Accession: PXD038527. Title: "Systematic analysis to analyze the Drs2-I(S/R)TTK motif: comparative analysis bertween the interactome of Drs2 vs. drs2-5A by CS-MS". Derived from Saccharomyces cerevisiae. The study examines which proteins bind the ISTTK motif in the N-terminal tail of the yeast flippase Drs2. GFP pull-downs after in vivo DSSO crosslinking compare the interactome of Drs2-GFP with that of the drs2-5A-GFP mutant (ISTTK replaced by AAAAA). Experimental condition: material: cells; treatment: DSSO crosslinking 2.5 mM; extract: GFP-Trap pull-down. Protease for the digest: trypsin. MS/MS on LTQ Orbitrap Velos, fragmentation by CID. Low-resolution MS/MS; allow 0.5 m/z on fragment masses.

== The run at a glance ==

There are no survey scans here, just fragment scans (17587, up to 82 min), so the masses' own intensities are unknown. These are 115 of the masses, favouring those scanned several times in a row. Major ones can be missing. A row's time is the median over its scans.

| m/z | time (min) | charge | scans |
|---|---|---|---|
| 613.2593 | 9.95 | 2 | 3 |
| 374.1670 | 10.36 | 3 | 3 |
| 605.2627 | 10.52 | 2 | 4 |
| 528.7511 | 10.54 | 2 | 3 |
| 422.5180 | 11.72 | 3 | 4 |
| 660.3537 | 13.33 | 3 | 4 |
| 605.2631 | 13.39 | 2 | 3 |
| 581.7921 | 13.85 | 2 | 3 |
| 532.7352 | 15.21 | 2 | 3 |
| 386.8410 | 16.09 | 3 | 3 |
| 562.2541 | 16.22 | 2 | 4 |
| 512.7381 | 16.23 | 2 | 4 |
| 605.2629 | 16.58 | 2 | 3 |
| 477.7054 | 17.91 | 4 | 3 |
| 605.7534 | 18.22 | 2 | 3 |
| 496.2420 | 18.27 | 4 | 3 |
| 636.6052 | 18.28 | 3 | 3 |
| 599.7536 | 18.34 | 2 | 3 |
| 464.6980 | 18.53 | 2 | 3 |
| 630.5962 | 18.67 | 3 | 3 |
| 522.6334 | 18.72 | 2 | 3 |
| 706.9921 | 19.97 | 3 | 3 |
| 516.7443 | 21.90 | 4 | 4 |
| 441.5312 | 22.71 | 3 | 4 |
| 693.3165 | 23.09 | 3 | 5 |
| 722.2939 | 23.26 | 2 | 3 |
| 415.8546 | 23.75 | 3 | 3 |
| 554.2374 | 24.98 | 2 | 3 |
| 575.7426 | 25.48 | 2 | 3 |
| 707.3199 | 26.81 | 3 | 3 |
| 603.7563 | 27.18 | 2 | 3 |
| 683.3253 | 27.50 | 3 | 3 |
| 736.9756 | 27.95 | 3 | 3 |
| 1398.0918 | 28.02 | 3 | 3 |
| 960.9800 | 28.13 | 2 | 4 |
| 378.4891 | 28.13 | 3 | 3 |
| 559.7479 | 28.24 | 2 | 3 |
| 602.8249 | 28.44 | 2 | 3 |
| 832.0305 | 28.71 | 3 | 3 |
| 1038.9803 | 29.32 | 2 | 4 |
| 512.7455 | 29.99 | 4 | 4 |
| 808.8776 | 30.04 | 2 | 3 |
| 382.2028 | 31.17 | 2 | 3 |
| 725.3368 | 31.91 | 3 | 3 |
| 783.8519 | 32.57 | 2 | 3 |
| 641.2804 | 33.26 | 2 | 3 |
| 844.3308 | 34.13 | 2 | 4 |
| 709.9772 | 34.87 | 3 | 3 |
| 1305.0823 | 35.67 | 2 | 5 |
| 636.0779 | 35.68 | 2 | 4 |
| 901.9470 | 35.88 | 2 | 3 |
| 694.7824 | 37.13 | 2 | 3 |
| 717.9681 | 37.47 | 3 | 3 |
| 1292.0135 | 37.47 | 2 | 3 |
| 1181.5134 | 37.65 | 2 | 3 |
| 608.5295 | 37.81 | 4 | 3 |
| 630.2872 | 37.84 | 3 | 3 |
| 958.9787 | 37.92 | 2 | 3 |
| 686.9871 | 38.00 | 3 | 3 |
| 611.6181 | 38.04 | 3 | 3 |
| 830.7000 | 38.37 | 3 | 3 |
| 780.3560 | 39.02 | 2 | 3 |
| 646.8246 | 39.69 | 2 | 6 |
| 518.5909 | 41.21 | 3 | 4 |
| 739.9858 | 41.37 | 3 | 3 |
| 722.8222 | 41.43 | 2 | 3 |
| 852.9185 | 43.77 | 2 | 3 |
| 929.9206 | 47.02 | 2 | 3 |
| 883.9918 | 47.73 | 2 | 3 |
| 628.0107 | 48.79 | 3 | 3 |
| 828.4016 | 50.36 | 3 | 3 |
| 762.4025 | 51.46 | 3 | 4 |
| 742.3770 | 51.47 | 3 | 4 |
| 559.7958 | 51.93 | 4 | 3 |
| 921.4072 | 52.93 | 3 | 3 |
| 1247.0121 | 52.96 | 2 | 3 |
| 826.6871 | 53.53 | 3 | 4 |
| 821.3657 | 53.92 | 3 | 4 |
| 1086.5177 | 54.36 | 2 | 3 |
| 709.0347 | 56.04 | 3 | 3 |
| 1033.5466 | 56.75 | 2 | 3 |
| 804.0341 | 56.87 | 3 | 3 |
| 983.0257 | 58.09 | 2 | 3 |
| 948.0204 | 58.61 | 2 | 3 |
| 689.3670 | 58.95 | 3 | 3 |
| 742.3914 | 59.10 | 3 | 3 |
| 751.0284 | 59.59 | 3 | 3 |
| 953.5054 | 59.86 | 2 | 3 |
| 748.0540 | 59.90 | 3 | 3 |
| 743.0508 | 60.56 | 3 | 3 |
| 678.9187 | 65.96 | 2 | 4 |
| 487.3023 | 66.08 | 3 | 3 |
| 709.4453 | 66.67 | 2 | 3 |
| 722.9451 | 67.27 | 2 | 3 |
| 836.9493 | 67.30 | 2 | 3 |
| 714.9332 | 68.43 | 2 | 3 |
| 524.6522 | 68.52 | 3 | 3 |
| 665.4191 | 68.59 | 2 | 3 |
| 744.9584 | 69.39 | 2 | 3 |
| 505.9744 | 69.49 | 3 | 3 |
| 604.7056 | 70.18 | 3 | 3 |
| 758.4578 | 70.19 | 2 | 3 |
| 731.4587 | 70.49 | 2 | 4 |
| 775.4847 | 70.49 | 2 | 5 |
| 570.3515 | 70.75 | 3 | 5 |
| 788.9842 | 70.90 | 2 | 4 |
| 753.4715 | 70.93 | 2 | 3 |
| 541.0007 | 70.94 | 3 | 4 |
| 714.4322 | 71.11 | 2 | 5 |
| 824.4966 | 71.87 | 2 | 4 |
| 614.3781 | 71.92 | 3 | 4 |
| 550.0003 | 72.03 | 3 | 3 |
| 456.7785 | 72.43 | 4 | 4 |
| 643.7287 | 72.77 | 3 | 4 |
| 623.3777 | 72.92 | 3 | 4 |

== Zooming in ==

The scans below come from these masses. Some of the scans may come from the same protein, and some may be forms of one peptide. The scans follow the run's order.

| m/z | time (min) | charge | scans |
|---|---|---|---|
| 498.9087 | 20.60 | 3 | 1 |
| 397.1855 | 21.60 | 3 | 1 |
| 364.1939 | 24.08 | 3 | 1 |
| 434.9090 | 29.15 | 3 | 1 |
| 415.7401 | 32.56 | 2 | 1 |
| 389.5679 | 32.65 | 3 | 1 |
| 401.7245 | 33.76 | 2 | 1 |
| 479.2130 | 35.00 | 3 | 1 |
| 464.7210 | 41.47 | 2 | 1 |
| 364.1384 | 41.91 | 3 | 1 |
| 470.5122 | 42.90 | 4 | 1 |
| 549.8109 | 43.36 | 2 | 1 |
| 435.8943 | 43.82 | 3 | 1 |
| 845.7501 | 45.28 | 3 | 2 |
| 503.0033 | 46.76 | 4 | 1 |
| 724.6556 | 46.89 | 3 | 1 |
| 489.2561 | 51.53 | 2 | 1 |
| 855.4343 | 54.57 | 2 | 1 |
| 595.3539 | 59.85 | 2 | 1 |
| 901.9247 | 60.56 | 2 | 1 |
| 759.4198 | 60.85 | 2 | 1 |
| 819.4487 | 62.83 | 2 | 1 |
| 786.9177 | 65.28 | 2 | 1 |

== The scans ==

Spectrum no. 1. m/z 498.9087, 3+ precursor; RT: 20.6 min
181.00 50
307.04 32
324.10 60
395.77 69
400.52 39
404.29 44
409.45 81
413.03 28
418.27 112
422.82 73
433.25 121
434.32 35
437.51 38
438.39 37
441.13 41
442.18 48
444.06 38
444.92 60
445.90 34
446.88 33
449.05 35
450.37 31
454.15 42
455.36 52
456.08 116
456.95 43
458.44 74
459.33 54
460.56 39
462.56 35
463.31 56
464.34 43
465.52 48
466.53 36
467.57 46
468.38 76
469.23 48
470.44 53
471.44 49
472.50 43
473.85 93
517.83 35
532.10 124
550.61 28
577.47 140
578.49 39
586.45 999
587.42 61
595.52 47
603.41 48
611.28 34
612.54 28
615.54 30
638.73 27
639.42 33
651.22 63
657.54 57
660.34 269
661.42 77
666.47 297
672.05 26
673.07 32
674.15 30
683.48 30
Interpreted peaks: 433.25 y5, 603.41 y7 +AV, 660.34 y8 +G, 586.45 y13^2+, 666.47 y14^2+ +C[+57.0215], 324.10 b2 +YC[+57.0215], 651.22 b5 +GRN, 418.27 b7^2+ +PS, 577.47 y13-H2O^2+, 409.45 b7-H2O^2+, 532.10 b10^2+ or y6, 434.32 y5 M+1, 661.42 y8 M+1
Top candidate: YC[+57.0215]GRNPSGAVAAGSK
Estimated confidence: 99%
Source protein: 2-oxoglutarate dehydrogenase, mitochondrial (KGD1, P20967)

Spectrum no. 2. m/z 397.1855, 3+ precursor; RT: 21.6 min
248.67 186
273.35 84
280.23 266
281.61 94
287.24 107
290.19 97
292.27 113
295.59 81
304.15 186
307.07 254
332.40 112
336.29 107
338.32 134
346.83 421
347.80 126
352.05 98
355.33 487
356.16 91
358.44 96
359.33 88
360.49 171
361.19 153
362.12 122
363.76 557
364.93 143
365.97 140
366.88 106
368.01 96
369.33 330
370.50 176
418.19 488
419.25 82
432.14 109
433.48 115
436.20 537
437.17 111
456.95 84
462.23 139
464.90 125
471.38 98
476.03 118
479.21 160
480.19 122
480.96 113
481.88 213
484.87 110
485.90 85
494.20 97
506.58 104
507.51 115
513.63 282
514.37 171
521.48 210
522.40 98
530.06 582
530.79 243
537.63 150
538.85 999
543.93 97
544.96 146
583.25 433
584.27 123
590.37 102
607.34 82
Interpreted peaks: 307.07 y2 +C[+57.0215]K, 436.20 y3 +E, 583.25 y4 +F, 292.27 y4^2+, 481.88 y7^2+ +HNQ, 538.85 y8^2+ +N, 479.21 b4, 607.34 b5 +Q, 304.15 b5^2+, 437.17 y3 M+1, 584.27 y4 M+1
Top candidate: LNHNQFEC[+57.0215]K
Estimated confidence: 99%
Source protein: DNA-directed RNA polymerase II subunit RPB2 (RPB2, P08518)

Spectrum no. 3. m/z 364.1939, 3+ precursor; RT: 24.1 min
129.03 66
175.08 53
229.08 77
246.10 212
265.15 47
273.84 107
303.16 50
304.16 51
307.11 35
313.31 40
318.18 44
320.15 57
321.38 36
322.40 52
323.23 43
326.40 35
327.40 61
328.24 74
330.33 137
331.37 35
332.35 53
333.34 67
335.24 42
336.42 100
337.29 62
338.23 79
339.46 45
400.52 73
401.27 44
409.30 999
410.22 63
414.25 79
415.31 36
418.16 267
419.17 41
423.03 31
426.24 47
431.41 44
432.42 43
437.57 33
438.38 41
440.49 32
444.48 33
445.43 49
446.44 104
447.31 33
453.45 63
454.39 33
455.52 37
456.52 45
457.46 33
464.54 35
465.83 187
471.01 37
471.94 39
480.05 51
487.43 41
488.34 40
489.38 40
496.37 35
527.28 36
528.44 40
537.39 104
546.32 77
Interpreted peaks: 175.08 y1 +R, 304.16 y2 +E, 418.16 y3 +N, 546.32 y4 +K, 273.84 y4^2+, 330.33 y5^2+ +L, 409.30 y7^2+ +SA, 465.83 y8^2+ +L, 246.10 a2, 419.17 y3 M+1
Top candidate: C[+57.0215]LSALKNER
Estimated confidence: 99%
Source protein: 6-phosphogluconate dehydrogenase, decarboxylating 1 (GND1, P38720)

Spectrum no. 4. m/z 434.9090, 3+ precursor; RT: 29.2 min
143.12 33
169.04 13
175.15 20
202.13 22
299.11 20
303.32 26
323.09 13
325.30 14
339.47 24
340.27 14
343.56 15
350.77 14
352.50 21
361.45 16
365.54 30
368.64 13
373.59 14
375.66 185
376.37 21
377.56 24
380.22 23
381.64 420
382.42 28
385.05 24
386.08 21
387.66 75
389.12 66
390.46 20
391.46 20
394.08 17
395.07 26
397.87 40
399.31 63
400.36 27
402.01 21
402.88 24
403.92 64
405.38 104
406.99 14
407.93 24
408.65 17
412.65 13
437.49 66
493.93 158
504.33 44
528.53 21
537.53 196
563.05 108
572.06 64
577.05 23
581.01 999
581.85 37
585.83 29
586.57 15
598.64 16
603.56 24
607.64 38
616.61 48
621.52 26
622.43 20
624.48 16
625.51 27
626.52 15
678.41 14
Interpreted peaks: 504.33 y4, 380.22 y6^2+ +RV, 493.93 y8^2+ +IN, 537.53 y9^2+ +S, 581.01 y10^2+ +S, 143.12 b2 +AA, 381.64 y10-H2O^3+, 405.38 y11-H2O^3+, 202.13 a3
Top candidate: AASSINRVDTIR
Estimated confidence: 99%
Source protein: Medium-chain fatty acid ethyl ester synthase/esterase 2 (EHT1, P38295)

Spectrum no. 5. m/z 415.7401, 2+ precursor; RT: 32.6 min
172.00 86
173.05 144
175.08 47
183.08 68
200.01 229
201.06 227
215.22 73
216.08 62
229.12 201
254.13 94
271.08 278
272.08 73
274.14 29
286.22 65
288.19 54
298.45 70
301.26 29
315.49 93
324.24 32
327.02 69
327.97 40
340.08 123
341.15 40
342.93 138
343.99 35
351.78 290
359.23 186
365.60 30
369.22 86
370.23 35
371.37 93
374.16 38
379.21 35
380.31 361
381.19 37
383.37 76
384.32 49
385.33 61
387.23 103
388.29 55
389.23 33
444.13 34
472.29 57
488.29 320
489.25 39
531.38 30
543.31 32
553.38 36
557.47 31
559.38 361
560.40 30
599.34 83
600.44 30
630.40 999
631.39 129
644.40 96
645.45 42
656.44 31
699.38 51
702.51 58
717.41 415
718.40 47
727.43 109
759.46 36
Interpreted peaks: 175.08 y1 +R, 288.19 y2 +L, 359.23 y3 +A, 488.29 y4 +E, 559.38 y5 +A, 630.40 y6 +A, 717.41 y7 +S, 472.29 b5, 543.31 b6 +A, 656.44 b7 +L, 699.38 y7-H2O, 183.08 b2-H2O, 254.13 b3-H2O, 173.05 a2, 489.25 y4 M+1, 560.40 y5 M+1, 631.39 y6 M+1, 718.40 y7 M+1
Top candidate: ISAAEALR
Estimated confidence: 99%
Source protein: Mitogen-activated protein kinase KSS1 (KSS1, P14681)

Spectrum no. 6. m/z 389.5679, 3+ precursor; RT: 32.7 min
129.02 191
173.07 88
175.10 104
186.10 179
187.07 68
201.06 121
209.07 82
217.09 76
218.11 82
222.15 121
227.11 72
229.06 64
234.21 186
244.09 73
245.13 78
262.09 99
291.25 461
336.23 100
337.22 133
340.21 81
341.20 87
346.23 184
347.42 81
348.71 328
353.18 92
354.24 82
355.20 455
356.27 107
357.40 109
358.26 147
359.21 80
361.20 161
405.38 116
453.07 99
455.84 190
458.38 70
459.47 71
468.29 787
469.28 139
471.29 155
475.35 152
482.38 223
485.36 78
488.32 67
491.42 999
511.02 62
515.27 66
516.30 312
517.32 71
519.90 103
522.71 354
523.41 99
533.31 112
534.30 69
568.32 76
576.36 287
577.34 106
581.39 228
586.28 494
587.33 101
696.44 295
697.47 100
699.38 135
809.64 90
Interpreted peaks: 218.11 y2 +AK, 355.20 y3 +H, 468.29 y4 +L, 581.39 y5 +I, 291.25 y5^2+, 696.44 y6 +D, 348.71 y6^2+, 405.38 y7^2+ +I, 455.84 y8^2+ +T, 491.42 y9^2+ +A, 186.10 b2 +GK, 358.26 b4 +AT, 471.29 b5 +I, 586.28 b6 +D, 699.38 b7 +I, 475.35 b9^2+ +LH, 511.02 b10^2+ +A, 337.22 y3-H2O, 568.32 b6-H2O, 229.06 a3, 129.02 b3^2+ or y1-H2O, 356.27 y3 M+1, 469.28 y4 M+1, 587.33 b6 M+1, 697.47 y6 M+1
Top candidate: GKATIDILHAK
Estimated confidence: 99%
Source protein: Protein ERP1 (ERP1, Q05359)

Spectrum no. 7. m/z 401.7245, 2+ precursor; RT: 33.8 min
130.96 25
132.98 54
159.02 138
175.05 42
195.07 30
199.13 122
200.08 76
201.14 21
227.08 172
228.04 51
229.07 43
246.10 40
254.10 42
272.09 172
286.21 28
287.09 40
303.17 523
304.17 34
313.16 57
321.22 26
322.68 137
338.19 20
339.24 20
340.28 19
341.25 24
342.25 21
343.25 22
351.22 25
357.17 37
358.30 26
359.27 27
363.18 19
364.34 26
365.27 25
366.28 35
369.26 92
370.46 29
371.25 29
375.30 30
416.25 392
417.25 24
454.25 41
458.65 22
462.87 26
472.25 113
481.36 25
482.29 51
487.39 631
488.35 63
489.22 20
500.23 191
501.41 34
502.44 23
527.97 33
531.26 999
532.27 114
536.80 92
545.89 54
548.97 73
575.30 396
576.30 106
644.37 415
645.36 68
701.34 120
Interpreted peaks: 175.05 y1 +R, 303.17 y2 +Q, 416.25 y3 +L, 701.34 y6 +PTS, 199.13 b2 +TP, 500.23 b5 +TSL, 369.26 b4-H2O, 482.29 b5-H2O, 272.09 a3, 472.25 a5, 370.46 b4-H2O M+1, 417.25 y3 M+1, 501.41 b5 M+1
Top candidate: TPTSLQR
Estimated confidence: 60%
Also possible: other (40%)

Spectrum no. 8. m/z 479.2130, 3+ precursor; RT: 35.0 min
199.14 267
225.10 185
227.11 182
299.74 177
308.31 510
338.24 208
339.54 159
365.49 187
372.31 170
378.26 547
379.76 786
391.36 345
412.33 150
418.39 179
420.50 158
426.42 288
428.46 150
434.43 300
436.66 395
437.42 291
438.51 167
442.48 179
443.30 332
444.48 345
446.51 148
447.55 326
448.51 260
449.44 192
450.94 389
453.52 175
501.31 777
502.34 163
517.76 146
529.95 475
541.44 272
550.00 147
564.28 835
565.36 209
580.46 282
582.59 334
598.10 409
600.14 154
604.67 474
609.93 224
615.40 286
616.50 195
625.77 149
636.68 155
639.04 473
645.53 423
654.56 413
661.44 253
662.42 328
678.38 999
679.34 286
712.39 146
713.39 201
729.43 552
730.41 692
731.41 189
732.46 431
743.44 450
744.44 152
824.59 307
Interpreted peaks: 378.26 y3 +C[+57.0215]AK, 564.28 y4 +W, 678.38 y5 +N, 550.00 y8^2+ +YPC[+57.0215], 225.10 b2 +SH, 338.24 b3 +I, 501.31 b4 +Y, 299.74 b5^2+ +P, 379.76 b6^2+ +C[+57.0215], 436.66 b7^2+ +N, 529.95 b8^2+ +W, 609.93 b9^2+ +C[+57.0215], 645.53 b10^2+ +A, 502.34 b4 M+1, 565.36 y4 M+1, 679.34 y5 M+1
Top candidate: SHIYPC[+57.0215]NWC[+57.0215]AK
Estimated confidence: 99%
Source protein: Mitochondrial FAD-linked sulfhydryl oxidase ERV1 (ERV1, P27882)

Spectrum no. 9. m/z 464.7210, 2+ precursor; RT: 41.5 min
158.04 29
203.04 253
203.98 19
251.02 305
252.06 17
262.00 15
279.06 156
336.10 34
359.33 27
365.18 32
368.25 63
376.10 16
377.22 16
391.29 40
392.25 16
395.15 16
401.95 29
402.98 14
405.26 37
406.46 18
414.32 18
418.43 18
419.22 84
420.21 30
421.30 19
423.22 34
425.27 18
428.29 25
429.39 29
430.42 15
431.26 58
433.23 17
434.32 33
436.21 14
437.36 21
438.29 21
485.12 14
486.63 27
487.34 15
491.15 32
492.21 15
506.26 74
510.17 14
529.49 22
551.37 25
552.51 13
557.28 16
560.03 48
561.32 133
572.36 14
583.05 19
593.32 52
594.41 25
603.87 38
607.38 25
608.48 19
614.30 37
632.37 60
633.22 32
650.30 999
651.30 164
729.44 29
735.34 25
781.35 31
Interpreted peaks: 419.22 y3 +PFR, 506.26 y4 +S, 593.32 y5 +S, 650.30 y6 +G, 781.35 y7 +M, 391.29 y7^2+, 279.06 b2 +FM, 336.10 b3 +G, 423.22 b4 +S, 607.38 b6 +SP, 158.04 y1-NH3, 632.37 y6-H2O, 251.02 a2, 420.21 y3 M+1, 594.41 y5 M+1, 651.30 y6 M+1
Top candidate: FMGSSPFR
Estimated confidence: 99%
Source protein: Protein EMP46 (EMP46, Q12396)

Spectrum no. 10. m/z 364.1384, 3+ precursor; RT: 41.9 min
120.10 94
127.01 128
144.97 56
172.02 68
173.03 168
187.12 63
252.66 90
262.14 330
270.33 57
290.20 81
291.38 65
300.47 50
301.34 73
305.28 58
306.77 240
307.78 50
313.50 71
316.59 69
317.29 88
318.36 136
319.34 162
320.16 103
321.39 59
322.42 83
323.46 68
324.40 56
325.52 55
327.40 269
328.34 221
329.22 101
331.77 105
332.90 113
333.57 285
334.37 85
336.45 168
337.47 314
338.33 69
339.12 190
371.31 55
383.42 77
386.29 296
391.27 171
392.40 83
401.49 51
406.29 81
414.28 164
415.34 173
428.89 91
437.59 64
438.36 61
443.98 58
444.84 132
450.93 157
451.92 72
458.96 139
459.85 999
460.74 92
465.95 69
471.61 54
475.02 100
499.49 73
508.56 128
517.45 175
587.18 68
Interpreted peaks: none
Top candidate: unidentified

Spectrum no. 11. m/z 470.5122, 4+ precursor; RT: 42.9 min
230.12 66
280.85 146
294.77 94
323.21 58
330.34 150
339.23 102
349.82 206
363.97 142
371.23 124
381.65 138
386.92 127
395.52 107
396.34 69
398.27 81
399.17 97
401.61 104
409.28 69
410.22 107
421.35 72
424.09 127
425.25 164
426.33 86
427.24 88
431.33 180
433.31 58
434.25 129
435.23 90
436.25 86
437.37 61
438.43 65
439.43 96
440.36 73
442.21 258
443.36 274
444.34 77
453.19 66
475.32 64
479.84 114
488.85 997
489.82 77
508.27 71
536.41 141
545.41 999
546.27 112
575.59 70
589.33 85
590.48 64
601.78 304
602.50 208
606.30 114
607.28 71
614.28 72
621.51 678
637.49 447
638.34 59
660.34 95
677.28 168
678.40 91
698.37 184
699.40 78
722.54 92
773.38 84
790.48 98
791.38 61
Interpreted peaks: 488.85 y9^2+, 545.41 y10^2+ +L, 601.78 y11^2+ +L, 637.49 y12^2+ +A, 722.54 y14^2+ +GI, 606.30 b6, 677.28 b7 +A, 339.23 b7^2+, 790.48 b8 +L, 371.23 y3-NH3, 475.32 b5-H2O, 660.34 b7-NH3, 773.38 b8-NH3, 678.40 b7 M+1, 791.38 b8 M+1
Top candidate: QAHVGIALLN[+0.9840]GTEEGLKK
Estimated confidence: 85%
Also possible: other (15%)
Source protein: Endoplasmic reticulum transmembrane helix translocase (SPF1, P39986)

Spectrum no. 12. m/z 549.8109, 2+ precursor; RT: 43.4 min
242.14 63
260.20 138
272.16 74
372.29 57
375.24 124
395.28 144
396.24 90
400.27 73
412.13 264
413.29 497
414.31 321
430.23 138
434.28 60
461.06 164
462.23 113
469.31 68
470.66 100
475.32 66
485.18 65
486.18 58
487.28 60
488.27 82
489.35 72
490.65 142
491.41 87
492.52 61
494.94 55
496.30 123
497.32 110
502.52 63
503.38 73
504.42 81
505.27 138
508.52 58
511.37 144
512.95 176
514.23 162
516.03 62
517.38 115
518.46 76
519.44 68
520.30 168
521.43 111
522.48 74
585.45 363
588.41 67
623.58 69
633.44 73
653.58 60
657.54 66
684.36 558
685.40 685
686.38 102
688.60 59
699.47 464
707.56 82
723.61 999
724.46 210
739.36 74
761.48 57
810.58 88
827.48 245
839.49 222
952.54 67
Interpreted peaks: 260.20 y2 +IK, 375.24 y3 +D, 488.27 y4 +I, 585.45 y5 +P, 699.47 y6 +N, 827.48 y7 +Q, 272.16 b3 +TGL, 400.27 b4 +Q, 514.23 b5 +N, 839.49 b8 +PID, 952.54 b9 +I, 242.14 y2-H2O, 496.30 b5-H2O, 372.29 a4
Top candidate: TGLQNPIDIK
Estimated confidence: 99%
Source protein: Rho-GTPase-activating protein RGD3 (RGD3, P38870)

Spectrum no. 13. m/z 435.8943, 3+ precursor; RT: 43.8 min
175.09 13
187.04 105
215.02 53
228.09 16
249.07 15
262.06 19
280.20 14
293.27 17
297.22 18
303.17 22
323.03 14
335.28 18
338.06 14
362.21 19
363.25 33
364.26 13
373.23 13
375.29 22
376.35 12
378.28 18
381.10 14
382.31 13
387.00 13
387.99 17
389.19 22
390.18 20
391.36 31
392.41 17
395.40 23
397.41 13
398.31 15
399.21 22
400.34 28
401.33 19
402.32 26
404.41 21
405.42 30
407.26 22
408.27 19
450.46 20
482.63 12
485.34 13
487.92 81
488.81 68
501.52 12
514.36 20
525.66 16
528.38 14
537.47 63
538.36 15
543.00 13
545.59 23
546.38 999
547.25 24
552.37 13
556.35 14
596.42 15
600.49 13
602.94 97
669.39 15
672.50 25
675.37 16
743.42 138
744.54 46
Interpreted peaks: 546.38 y9^2+, 602.94 y10^2+ +L, 215.02 b2 +TL, 187.04 a2
Top candidate: TLDTTVHDYLK
Estimated confidence: 85%
Also possible: other (15%)
Source protein: Protein SEY1 (SEY1, Q99287)

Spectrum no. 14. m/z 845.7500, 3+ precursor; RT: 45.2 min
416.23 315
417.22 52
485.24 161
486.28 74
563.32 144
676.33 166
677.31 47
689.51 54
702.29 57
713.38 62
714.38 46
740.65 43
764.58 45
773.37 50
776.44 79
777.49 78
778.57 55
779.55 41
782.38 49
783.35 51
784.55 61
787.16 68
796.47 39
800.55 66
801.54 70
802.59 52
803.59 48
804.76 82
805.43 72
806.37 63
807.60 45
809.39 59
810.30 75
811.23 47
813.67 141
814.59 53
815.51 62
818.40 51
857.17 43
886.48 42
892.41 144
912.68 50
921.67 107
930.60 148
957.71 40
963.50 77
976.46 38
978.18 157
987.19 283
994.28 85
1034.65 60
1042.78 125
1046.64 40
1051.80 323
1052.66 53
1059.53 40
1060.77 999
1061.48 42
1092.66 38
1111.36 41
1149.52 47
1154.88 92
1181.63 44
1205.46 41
Interpreted peaks: 416.23 y4, 563.32 y5 +M[+15.9949], 676.33 y6 +L, 805.43 y7 +E, 892.41 y8 +S, 963.50 y9 +A, 1092.66 y10 +E, 1149.52 y11 +G, 1154.88 y24^2+, 702.29 b7, 815.51 b8 +L, 886.48 b9 +A, 930.60 b20^2+, 987.19 b21^2+ +L, 1060.77 b22^2+ +M[+15.9949], 813.67 b18-H2O^2+, 921.67 b20-H2O^2+, 978.18 b21-H2O^2+, 1051.80 b22-H2O^2+, 417.22 y4 M+1, 677.31 y6 M+1
Top candidate: NLSSN[+0.9840]GKLAGTGALTGEASELM[+15.9949]PGSR
Estimated confidence: 80%
Also possible: N[+0.9840]LSSNGKLAGTGALTGEASELM[+15.9949]PGSR (10%)
Source protein: Mitochondrial FAD-linked sulfhydryl oxidase ERV1 (ERV1, P27882)

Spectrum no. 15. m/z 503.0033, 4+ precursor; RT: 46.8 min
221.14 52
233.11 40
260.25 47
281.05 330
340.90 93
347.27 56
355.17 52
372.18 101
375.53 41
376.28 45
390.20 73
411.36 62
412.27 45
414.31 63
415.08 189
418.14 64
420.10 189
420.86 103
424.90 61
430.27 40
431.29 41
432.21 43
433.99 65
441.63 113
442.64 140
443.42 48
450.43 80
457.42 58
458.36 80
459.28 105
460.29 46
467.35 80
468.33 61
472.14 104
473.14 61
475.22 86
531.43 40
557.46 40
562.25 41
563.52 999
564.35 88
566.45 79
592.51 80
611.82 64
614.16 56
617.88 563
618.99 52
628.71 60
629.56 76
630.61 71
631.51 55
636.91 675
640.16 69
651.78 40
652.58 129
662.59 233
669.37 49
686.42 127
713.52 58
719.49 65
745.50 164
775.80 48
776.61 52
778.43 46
Interpreted peaks: 566.45 y4, 563.52 y8^2+, 662.59 y10^2+ +PT, 617.88 y14^3+, 636.91 y15^3+ +G, 459.28 b4, 686.42 b6 +IN, 442.64 b8^2+ +PT
Top candidate: TGYHINPTPEWFYQKK
Estimated confidence: 99%
Source protein: 3-hydroxyanthranilate 3,4-dioxygenase (BNA1, P47096)

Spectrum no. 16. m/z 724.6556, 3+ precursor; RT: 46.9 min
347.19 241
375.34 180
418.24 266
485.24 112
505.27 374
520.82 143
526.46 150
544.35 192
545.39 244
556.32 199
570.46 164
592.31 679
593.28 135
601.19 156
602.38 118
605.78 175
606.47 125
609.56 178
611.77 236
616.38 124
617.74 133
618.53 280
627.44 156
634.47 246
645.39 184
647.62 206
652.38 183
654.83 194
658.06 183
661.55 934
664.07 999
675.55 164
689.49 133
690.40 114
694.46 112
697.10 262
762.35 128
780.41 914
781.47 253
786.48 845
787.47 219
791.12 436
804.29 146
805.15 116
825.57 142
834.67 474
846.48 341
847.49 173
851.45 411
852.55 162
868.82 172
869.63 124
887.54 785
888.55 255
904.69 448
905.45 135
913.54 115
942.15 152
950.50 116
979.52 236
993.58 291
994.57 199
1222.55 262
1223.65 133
Interpreted peaks: none
Top candidate: unknown

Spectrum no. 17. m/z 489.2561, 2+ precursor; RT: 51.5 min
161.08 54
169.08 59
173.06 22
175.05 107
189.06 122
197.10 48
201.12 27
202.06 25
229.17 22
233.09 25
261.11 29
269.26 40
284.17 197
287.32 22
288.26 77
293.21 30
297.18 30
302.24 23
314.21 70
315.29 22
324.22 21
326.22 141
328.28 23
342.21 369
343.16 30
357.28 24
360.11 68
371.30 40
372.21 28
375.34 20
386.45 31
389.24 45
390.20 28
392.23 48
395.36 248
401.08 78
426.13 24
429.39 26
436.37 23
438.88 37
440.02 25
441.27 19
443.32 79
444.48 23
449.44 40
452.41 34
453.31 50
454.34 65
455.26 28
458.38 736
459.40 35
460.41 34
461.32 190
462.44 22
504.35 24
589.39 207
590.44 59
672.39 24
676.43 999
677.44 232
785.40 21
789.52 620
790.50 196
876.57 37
Interpreted peaks: 175.05 y1 +R, 288.26 y2 +I, 589.39 y4 +DW, 676.43 y5 +S, 789.52 y6 +I, 395.36 y6^2+, 876.57 y7 +S, 189.06 b2 +TS, 302.24 b3 +I, 389.24 b4 +S, 504.35 b5 +D, 284.17 b3-H2O, 371.30 b4-H2O, 672.39 b6-H2O, 785.40 b7-H2O, 161.08 a2, 590.44 y4 M+1, 677.44 y5 M+1, 790.50 y6 M+1
Top candidate: TSISDWIR
Estimated confidence: 99%
Source protein: Rho-GTPase-activating protein RGD3 (RGD3, P38870)

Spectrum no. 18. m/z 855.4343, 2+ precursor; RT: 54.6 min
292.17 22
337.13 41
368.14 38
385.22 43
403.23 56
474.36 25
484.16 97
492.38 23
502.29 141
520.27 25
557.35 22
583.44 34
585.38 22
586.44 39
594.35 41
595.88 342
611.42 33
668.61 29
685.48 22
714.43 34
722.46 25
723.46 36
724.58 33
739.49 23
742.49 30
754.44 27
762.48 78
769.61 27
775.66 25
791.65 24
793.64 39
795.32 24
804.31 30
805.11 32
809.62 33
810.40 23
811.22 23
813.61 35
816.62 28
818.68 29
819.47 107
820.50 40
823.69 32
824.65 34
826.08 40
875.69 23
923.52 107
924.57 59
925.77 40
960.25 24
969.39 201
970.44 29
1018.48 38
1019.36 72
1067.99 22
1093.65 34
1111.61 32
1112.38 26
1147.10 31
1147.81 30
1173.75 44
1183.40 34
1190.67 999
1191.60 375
Interpreted peaks: 594.35 y5, 722.46 y6 +Q, 923.52 y8 +SN, 1093.65 y10 +GL, 1190.67 y11 +P, 595.88 y11^2+, 520.27 b5, 819.47 y7-NH3, 1018.48 y9-H2O, 403.23 b4-H2O, 502.29 b5-H2O, 769.61 b8-H2O, 492.38 a5, 820.50 y7-NH3 M+1, 924.57 y8 M+1, 1191.60 y11 M+1
Top candidate: SVFSVPGLSNQSFQGR
Estimated confidence: 90%
Source protein: Rho-GTPase-activating protein RGD3 (RGD3, P38870)

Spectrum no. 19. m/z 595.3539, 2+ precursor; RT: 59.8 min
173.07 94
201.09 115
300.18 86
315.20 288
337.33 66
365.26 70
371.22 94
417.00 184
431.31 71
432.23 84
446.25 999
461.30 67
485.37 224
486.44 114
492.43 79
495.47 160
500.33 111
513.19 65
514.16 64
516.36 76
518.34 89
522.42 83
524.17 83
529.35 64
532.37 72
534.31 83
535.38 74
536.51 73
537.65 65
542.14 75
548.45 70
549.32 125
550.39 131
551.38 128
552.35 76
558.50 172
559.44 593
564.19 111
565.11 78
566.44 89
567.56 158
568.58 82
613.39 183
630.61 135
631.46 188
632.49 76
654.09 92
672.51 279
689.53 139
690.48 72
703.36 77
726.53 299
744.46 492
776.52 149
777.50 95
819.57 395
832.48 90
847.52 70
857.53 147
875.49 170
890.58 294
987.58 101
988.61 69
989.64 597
Interpreted peaks: 315.20 y3 +PAK, 446.25 y4 +M, 559.44 y5 +I, 672.51 y6 +L, 819.57 y7 +F, 890.58 y8 +A, 989.64 y9 +V, 495.47 y9^2+, 201.09 b2 +TV, 300.18 b3 +V, 371.22 b4 +A, 518.34 b5 +F, 631.46 b6 +L, 744.46 b7 +I, 875.49 b8 +M, 500.33 b5-H2O, 613.39 b6-H2O, 726.53 b7-H2O, 857.53 b8-H2O, 847.52 a8, 632.49 b6 M+1
Top candidate: TVVAFLIMPAK
Estimated confidence: 99%
Source protein: Glycogen [starch] synthase isoform 1 (GSY1, P23337)

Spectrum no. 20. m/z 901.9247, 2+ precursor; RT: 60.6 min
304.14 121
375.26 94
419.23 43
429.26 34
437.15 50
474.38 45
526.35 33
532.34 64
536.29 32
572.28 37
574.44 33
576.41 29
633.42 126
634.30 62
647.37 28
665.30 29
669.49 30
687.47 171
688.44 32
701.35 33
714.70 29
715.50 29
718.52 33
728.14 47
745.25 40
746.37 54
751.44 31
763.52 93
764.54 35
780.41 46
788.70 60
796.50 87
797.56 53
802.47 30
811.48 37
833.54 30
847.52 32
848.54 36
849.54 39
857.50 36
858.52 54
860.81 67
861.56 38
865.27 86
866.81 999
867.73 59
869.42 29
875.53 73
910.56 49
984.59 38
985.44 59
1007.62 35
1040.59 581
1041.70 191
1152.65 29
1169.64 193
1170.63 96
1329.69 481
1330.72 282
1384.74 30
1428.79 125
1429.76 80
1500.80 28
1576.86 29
Interpreted peaks: 304.14 y2 +ER, 419.23 y3 +D, 532.34 y4 +L, 633.42 y5 +T, 796.50 y6 +Y, 1040.59 y8 +FP, 1169.64 y9 +E, 1329.69 y10 +C[+57.0215], 1428.79 y11 +V, 375.26 b3 +LNF, 474.38 b4 +V, 763.52 b6 +C[+57.0215]E, 910.56 b7 +F, 1007.62 b8 +P, 1170.63 b9 +Y, 1384.74 b11 +TL, 875.53 y7-H2O, 746.37 b6-NH3, 764.54 b6 M+1, 797.56 y6 M+1, 1041.70 y8 M+1, 1330.72 y10 M+1, 1429.76 y11 M+1
Top candidate: LNFVC[+57.0215]EFPYTLDER
Estimated confidence: 99%
Source protein: Rho-GTPase-activating protein RGD3 (RGD3, P38870)

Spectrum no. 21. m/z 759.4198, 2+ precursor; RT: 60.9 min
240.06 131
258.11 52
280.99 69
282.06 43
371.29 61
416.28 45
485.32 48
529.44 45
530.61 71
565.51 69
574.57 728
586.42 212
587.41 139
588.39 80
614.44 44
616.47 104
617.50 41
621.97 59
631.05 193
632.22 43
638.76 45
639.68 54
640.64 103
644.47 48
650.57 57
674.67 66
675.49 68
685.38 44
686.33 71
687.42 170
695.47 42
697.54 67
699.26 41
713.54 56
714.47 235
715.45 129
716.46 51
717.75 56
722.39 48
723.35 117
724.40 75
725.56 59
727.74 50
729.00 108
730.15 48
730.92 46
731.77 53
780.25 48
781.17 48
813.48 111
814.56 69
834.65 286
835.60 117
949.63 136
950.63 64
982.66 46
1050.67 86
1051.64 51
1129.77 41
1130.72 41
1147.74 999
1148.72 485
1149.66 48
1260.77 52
Interpreted peaks: 416.28 y3 +IKR, 529.44 y4 +L, 616.47 y5 +S, 687.42 y6 +A, 834.65 y7 +F, 949.63 y8 +D, 1050.67 y9 +T, 1147.74 y10 +P, 574.57 y10^2+, 1260.77 y11 +L, 631.05 y11^2+, 258.11 b2 +[+42.0106]-SQ, 371.29 b3 +L, 1129.77 y10-H2O, 1130.72 y10-NH3, 240.06 b2-H2O, 813.48 b7-H2O, 617.50 y5 M+1, 835.60 y7 M+1, 950.63 y8 M+1, 1051.64 y9 M+1, 1148.72 y10 M+1
Top candidate: [+42.0106]-SQLPTDFASLIKR
Estimated confidence: 99%
Source protein: m7GpppX diphosphatase (DCS1, Q06151)

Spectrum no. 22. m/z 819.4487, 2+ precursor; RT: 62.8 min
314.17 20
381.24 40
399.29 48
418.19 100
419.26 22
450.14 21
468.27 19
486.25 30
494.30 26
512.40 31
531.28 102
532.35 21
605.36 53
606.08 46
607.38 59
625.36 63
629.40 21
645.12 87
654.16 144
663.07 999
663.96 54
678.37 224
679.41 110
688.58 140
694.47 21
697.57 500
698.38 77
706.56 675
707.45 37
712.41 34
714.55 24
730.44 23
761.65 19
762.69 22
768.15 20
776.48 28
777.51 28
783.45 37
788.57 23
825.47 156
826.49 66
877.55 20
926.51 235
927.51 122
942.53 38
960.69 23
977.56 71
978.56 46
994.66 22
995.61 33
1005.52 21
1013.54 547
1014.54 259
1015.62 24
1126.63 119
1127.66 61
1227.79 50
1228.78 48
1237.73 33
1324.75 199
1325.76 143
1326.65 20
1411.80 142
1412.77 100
Interpreted peaks: 418.19 y3 +NER, 531.28 y4 +I, 678.37 y5 +F, 825.47 y6 +F, 926.51 y7 +T, 1013.54 y8 +S, 1126.63 y9 +L, 1227.79 y10 +T, 1324.75 y11 +P, 663.07 y11^2+, 1411.80 y12 +S, 706.56 y12^2+, 314.17 b3 +ILS, 512.40 b5 +PT, 625.36 b6 +L, 712.41 b7 +S, 960.69 b9 +TF, 995.61 y8-H2O, 654.16 y11-H2O^2+, 697.57 y12-H2O^2+, 494.30 b5-H2O, 607.38 b6-H2O, 694.47 b7-H2O, 942.53 b9-H2O, 419.26 y3 M+1, 532.35 y4 M+1, 679.41 y5 M+1, 826.49 y6 M+1, 927.51 y7 M+1, 1014.54 y8 M+1, 1127.66 y9 M+1, 1228.78 y10 M+1, 1325.76 y11 M+1, 1412.77 y12 M+1
Top candidate: ILSPTLSTFFINER
Estimated confidence: 99%
Source protein: Rho-GTPase-activating protein RGD3 (RGD3, P38870)

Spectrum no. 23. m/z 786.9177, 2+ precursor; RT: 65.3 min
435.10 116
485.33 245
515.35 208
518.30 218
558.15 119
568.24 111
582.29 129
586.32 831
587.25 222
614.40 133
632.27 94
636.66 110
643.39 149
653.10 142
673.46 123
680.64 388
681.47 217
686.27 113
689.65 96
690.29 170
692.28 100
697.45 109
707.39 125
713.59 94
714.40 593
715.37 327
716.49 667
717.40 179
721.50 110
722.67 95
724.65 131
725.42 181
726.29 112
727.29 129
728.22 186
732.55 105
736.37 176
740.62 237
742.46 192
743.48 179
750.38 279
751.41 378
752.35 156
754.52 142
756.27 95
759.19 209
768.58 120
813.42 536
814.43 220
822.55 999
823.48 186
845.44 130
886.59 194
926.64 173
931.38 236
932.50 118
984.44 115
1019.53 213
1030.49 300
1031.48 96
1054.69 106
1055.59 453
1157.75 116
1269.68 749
Interpreted peaks: 632.27 y6, 845.44 y8 +NV, 1055.59 y10 +PI, 1269.68 b12, 518.30 b5 or y5
Top candidate: SGLFLPINVNDVPST
Estimated confidence: 90%
Source protein: Rho-GTPase-activating protein RGD3 (RGD3, P38870)

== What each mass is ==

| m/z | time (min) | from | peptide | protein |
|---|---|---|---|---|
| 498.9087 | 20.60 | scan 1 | YC[+57.0215]GRNPSGAVAAGSK | KGD1 |
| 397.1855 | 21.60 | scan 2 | LNHNQFEC[+57.0215]K | RPB2 |
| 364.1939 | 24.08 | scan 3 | C[+57.0215]LSALKNER | GND1 |
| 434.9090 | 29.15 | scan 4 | AASSINRVDTIR | EHT1 |
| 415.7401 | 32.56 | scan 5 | ISAAEALR | KSS1 |
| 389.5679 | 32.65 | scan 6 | GKATIDILHAK | ERP1 |
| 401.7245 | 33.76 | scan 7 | TPTSLQR (uncertain) | - |
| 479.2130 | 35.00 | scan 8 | SHIYPC[+57.0215]NWC[+57.0215]AK | ERV1 |
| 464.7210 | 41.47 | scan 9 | FMGSSPFR | EMP46 |
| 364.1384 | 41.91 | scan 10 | unknown | - |
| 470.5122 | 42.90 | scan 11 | QAHVGIALLN[+0.9840]GTEEGLKK | SPF1 |
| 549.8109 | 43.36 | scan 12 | TGLQNPIDIK | RGD3 |
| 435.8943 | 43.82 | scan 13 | TLDTTVHDYLK | SEY1 |
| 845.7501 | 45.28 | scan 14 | NLSSN[+0.9840]GKLAGTGALTGEASELM[+15.9949]PGSR (site uncertain) | ERV1 |
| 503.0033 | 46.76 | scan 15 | TGYHINPTPEWFYQKK | BNA1 |
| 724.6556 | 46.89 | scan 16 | unknown | - |
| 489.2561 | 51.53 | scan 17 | TSISDWIR | RGD3 |
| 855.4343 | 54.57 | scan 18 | SVFSVPGLSNQSFQGR | RGD3 |
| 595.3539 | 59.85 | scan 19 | TVVAFLIMPAK | GSY1 |
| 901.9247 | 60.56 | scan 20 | LNFVC[+57.0215]EFPYTLDER | RGD3 |
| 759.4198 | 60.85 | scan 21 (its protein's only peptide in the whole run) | [+42.0106]-SQLPTDFASLIKR | DCS1 (rests on one peptide) |
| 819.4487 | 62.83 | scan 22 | ILSPTLSTFFINER | RGD3 |
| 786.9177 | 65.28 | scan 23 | SGLFLPINVNDVPST | RGD3 |

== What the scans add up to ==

- Scans 8 and 14: 2 peptides of Mitochondrial FAD-linked sulfhydryl oxidase ERV1 (ERV1, P27882). These scans cover residues 52-77 and 125-135 of its 189 residues.
- Scans 12, 17, 18, 20, 22 and 23: 6 peptides of Rho-GTPase-activating protein RGD3 (RGD3, P38870). These scans cover residues 194-207, 232-247, 346-353, 676-699 and 771-785 of its 785 residues.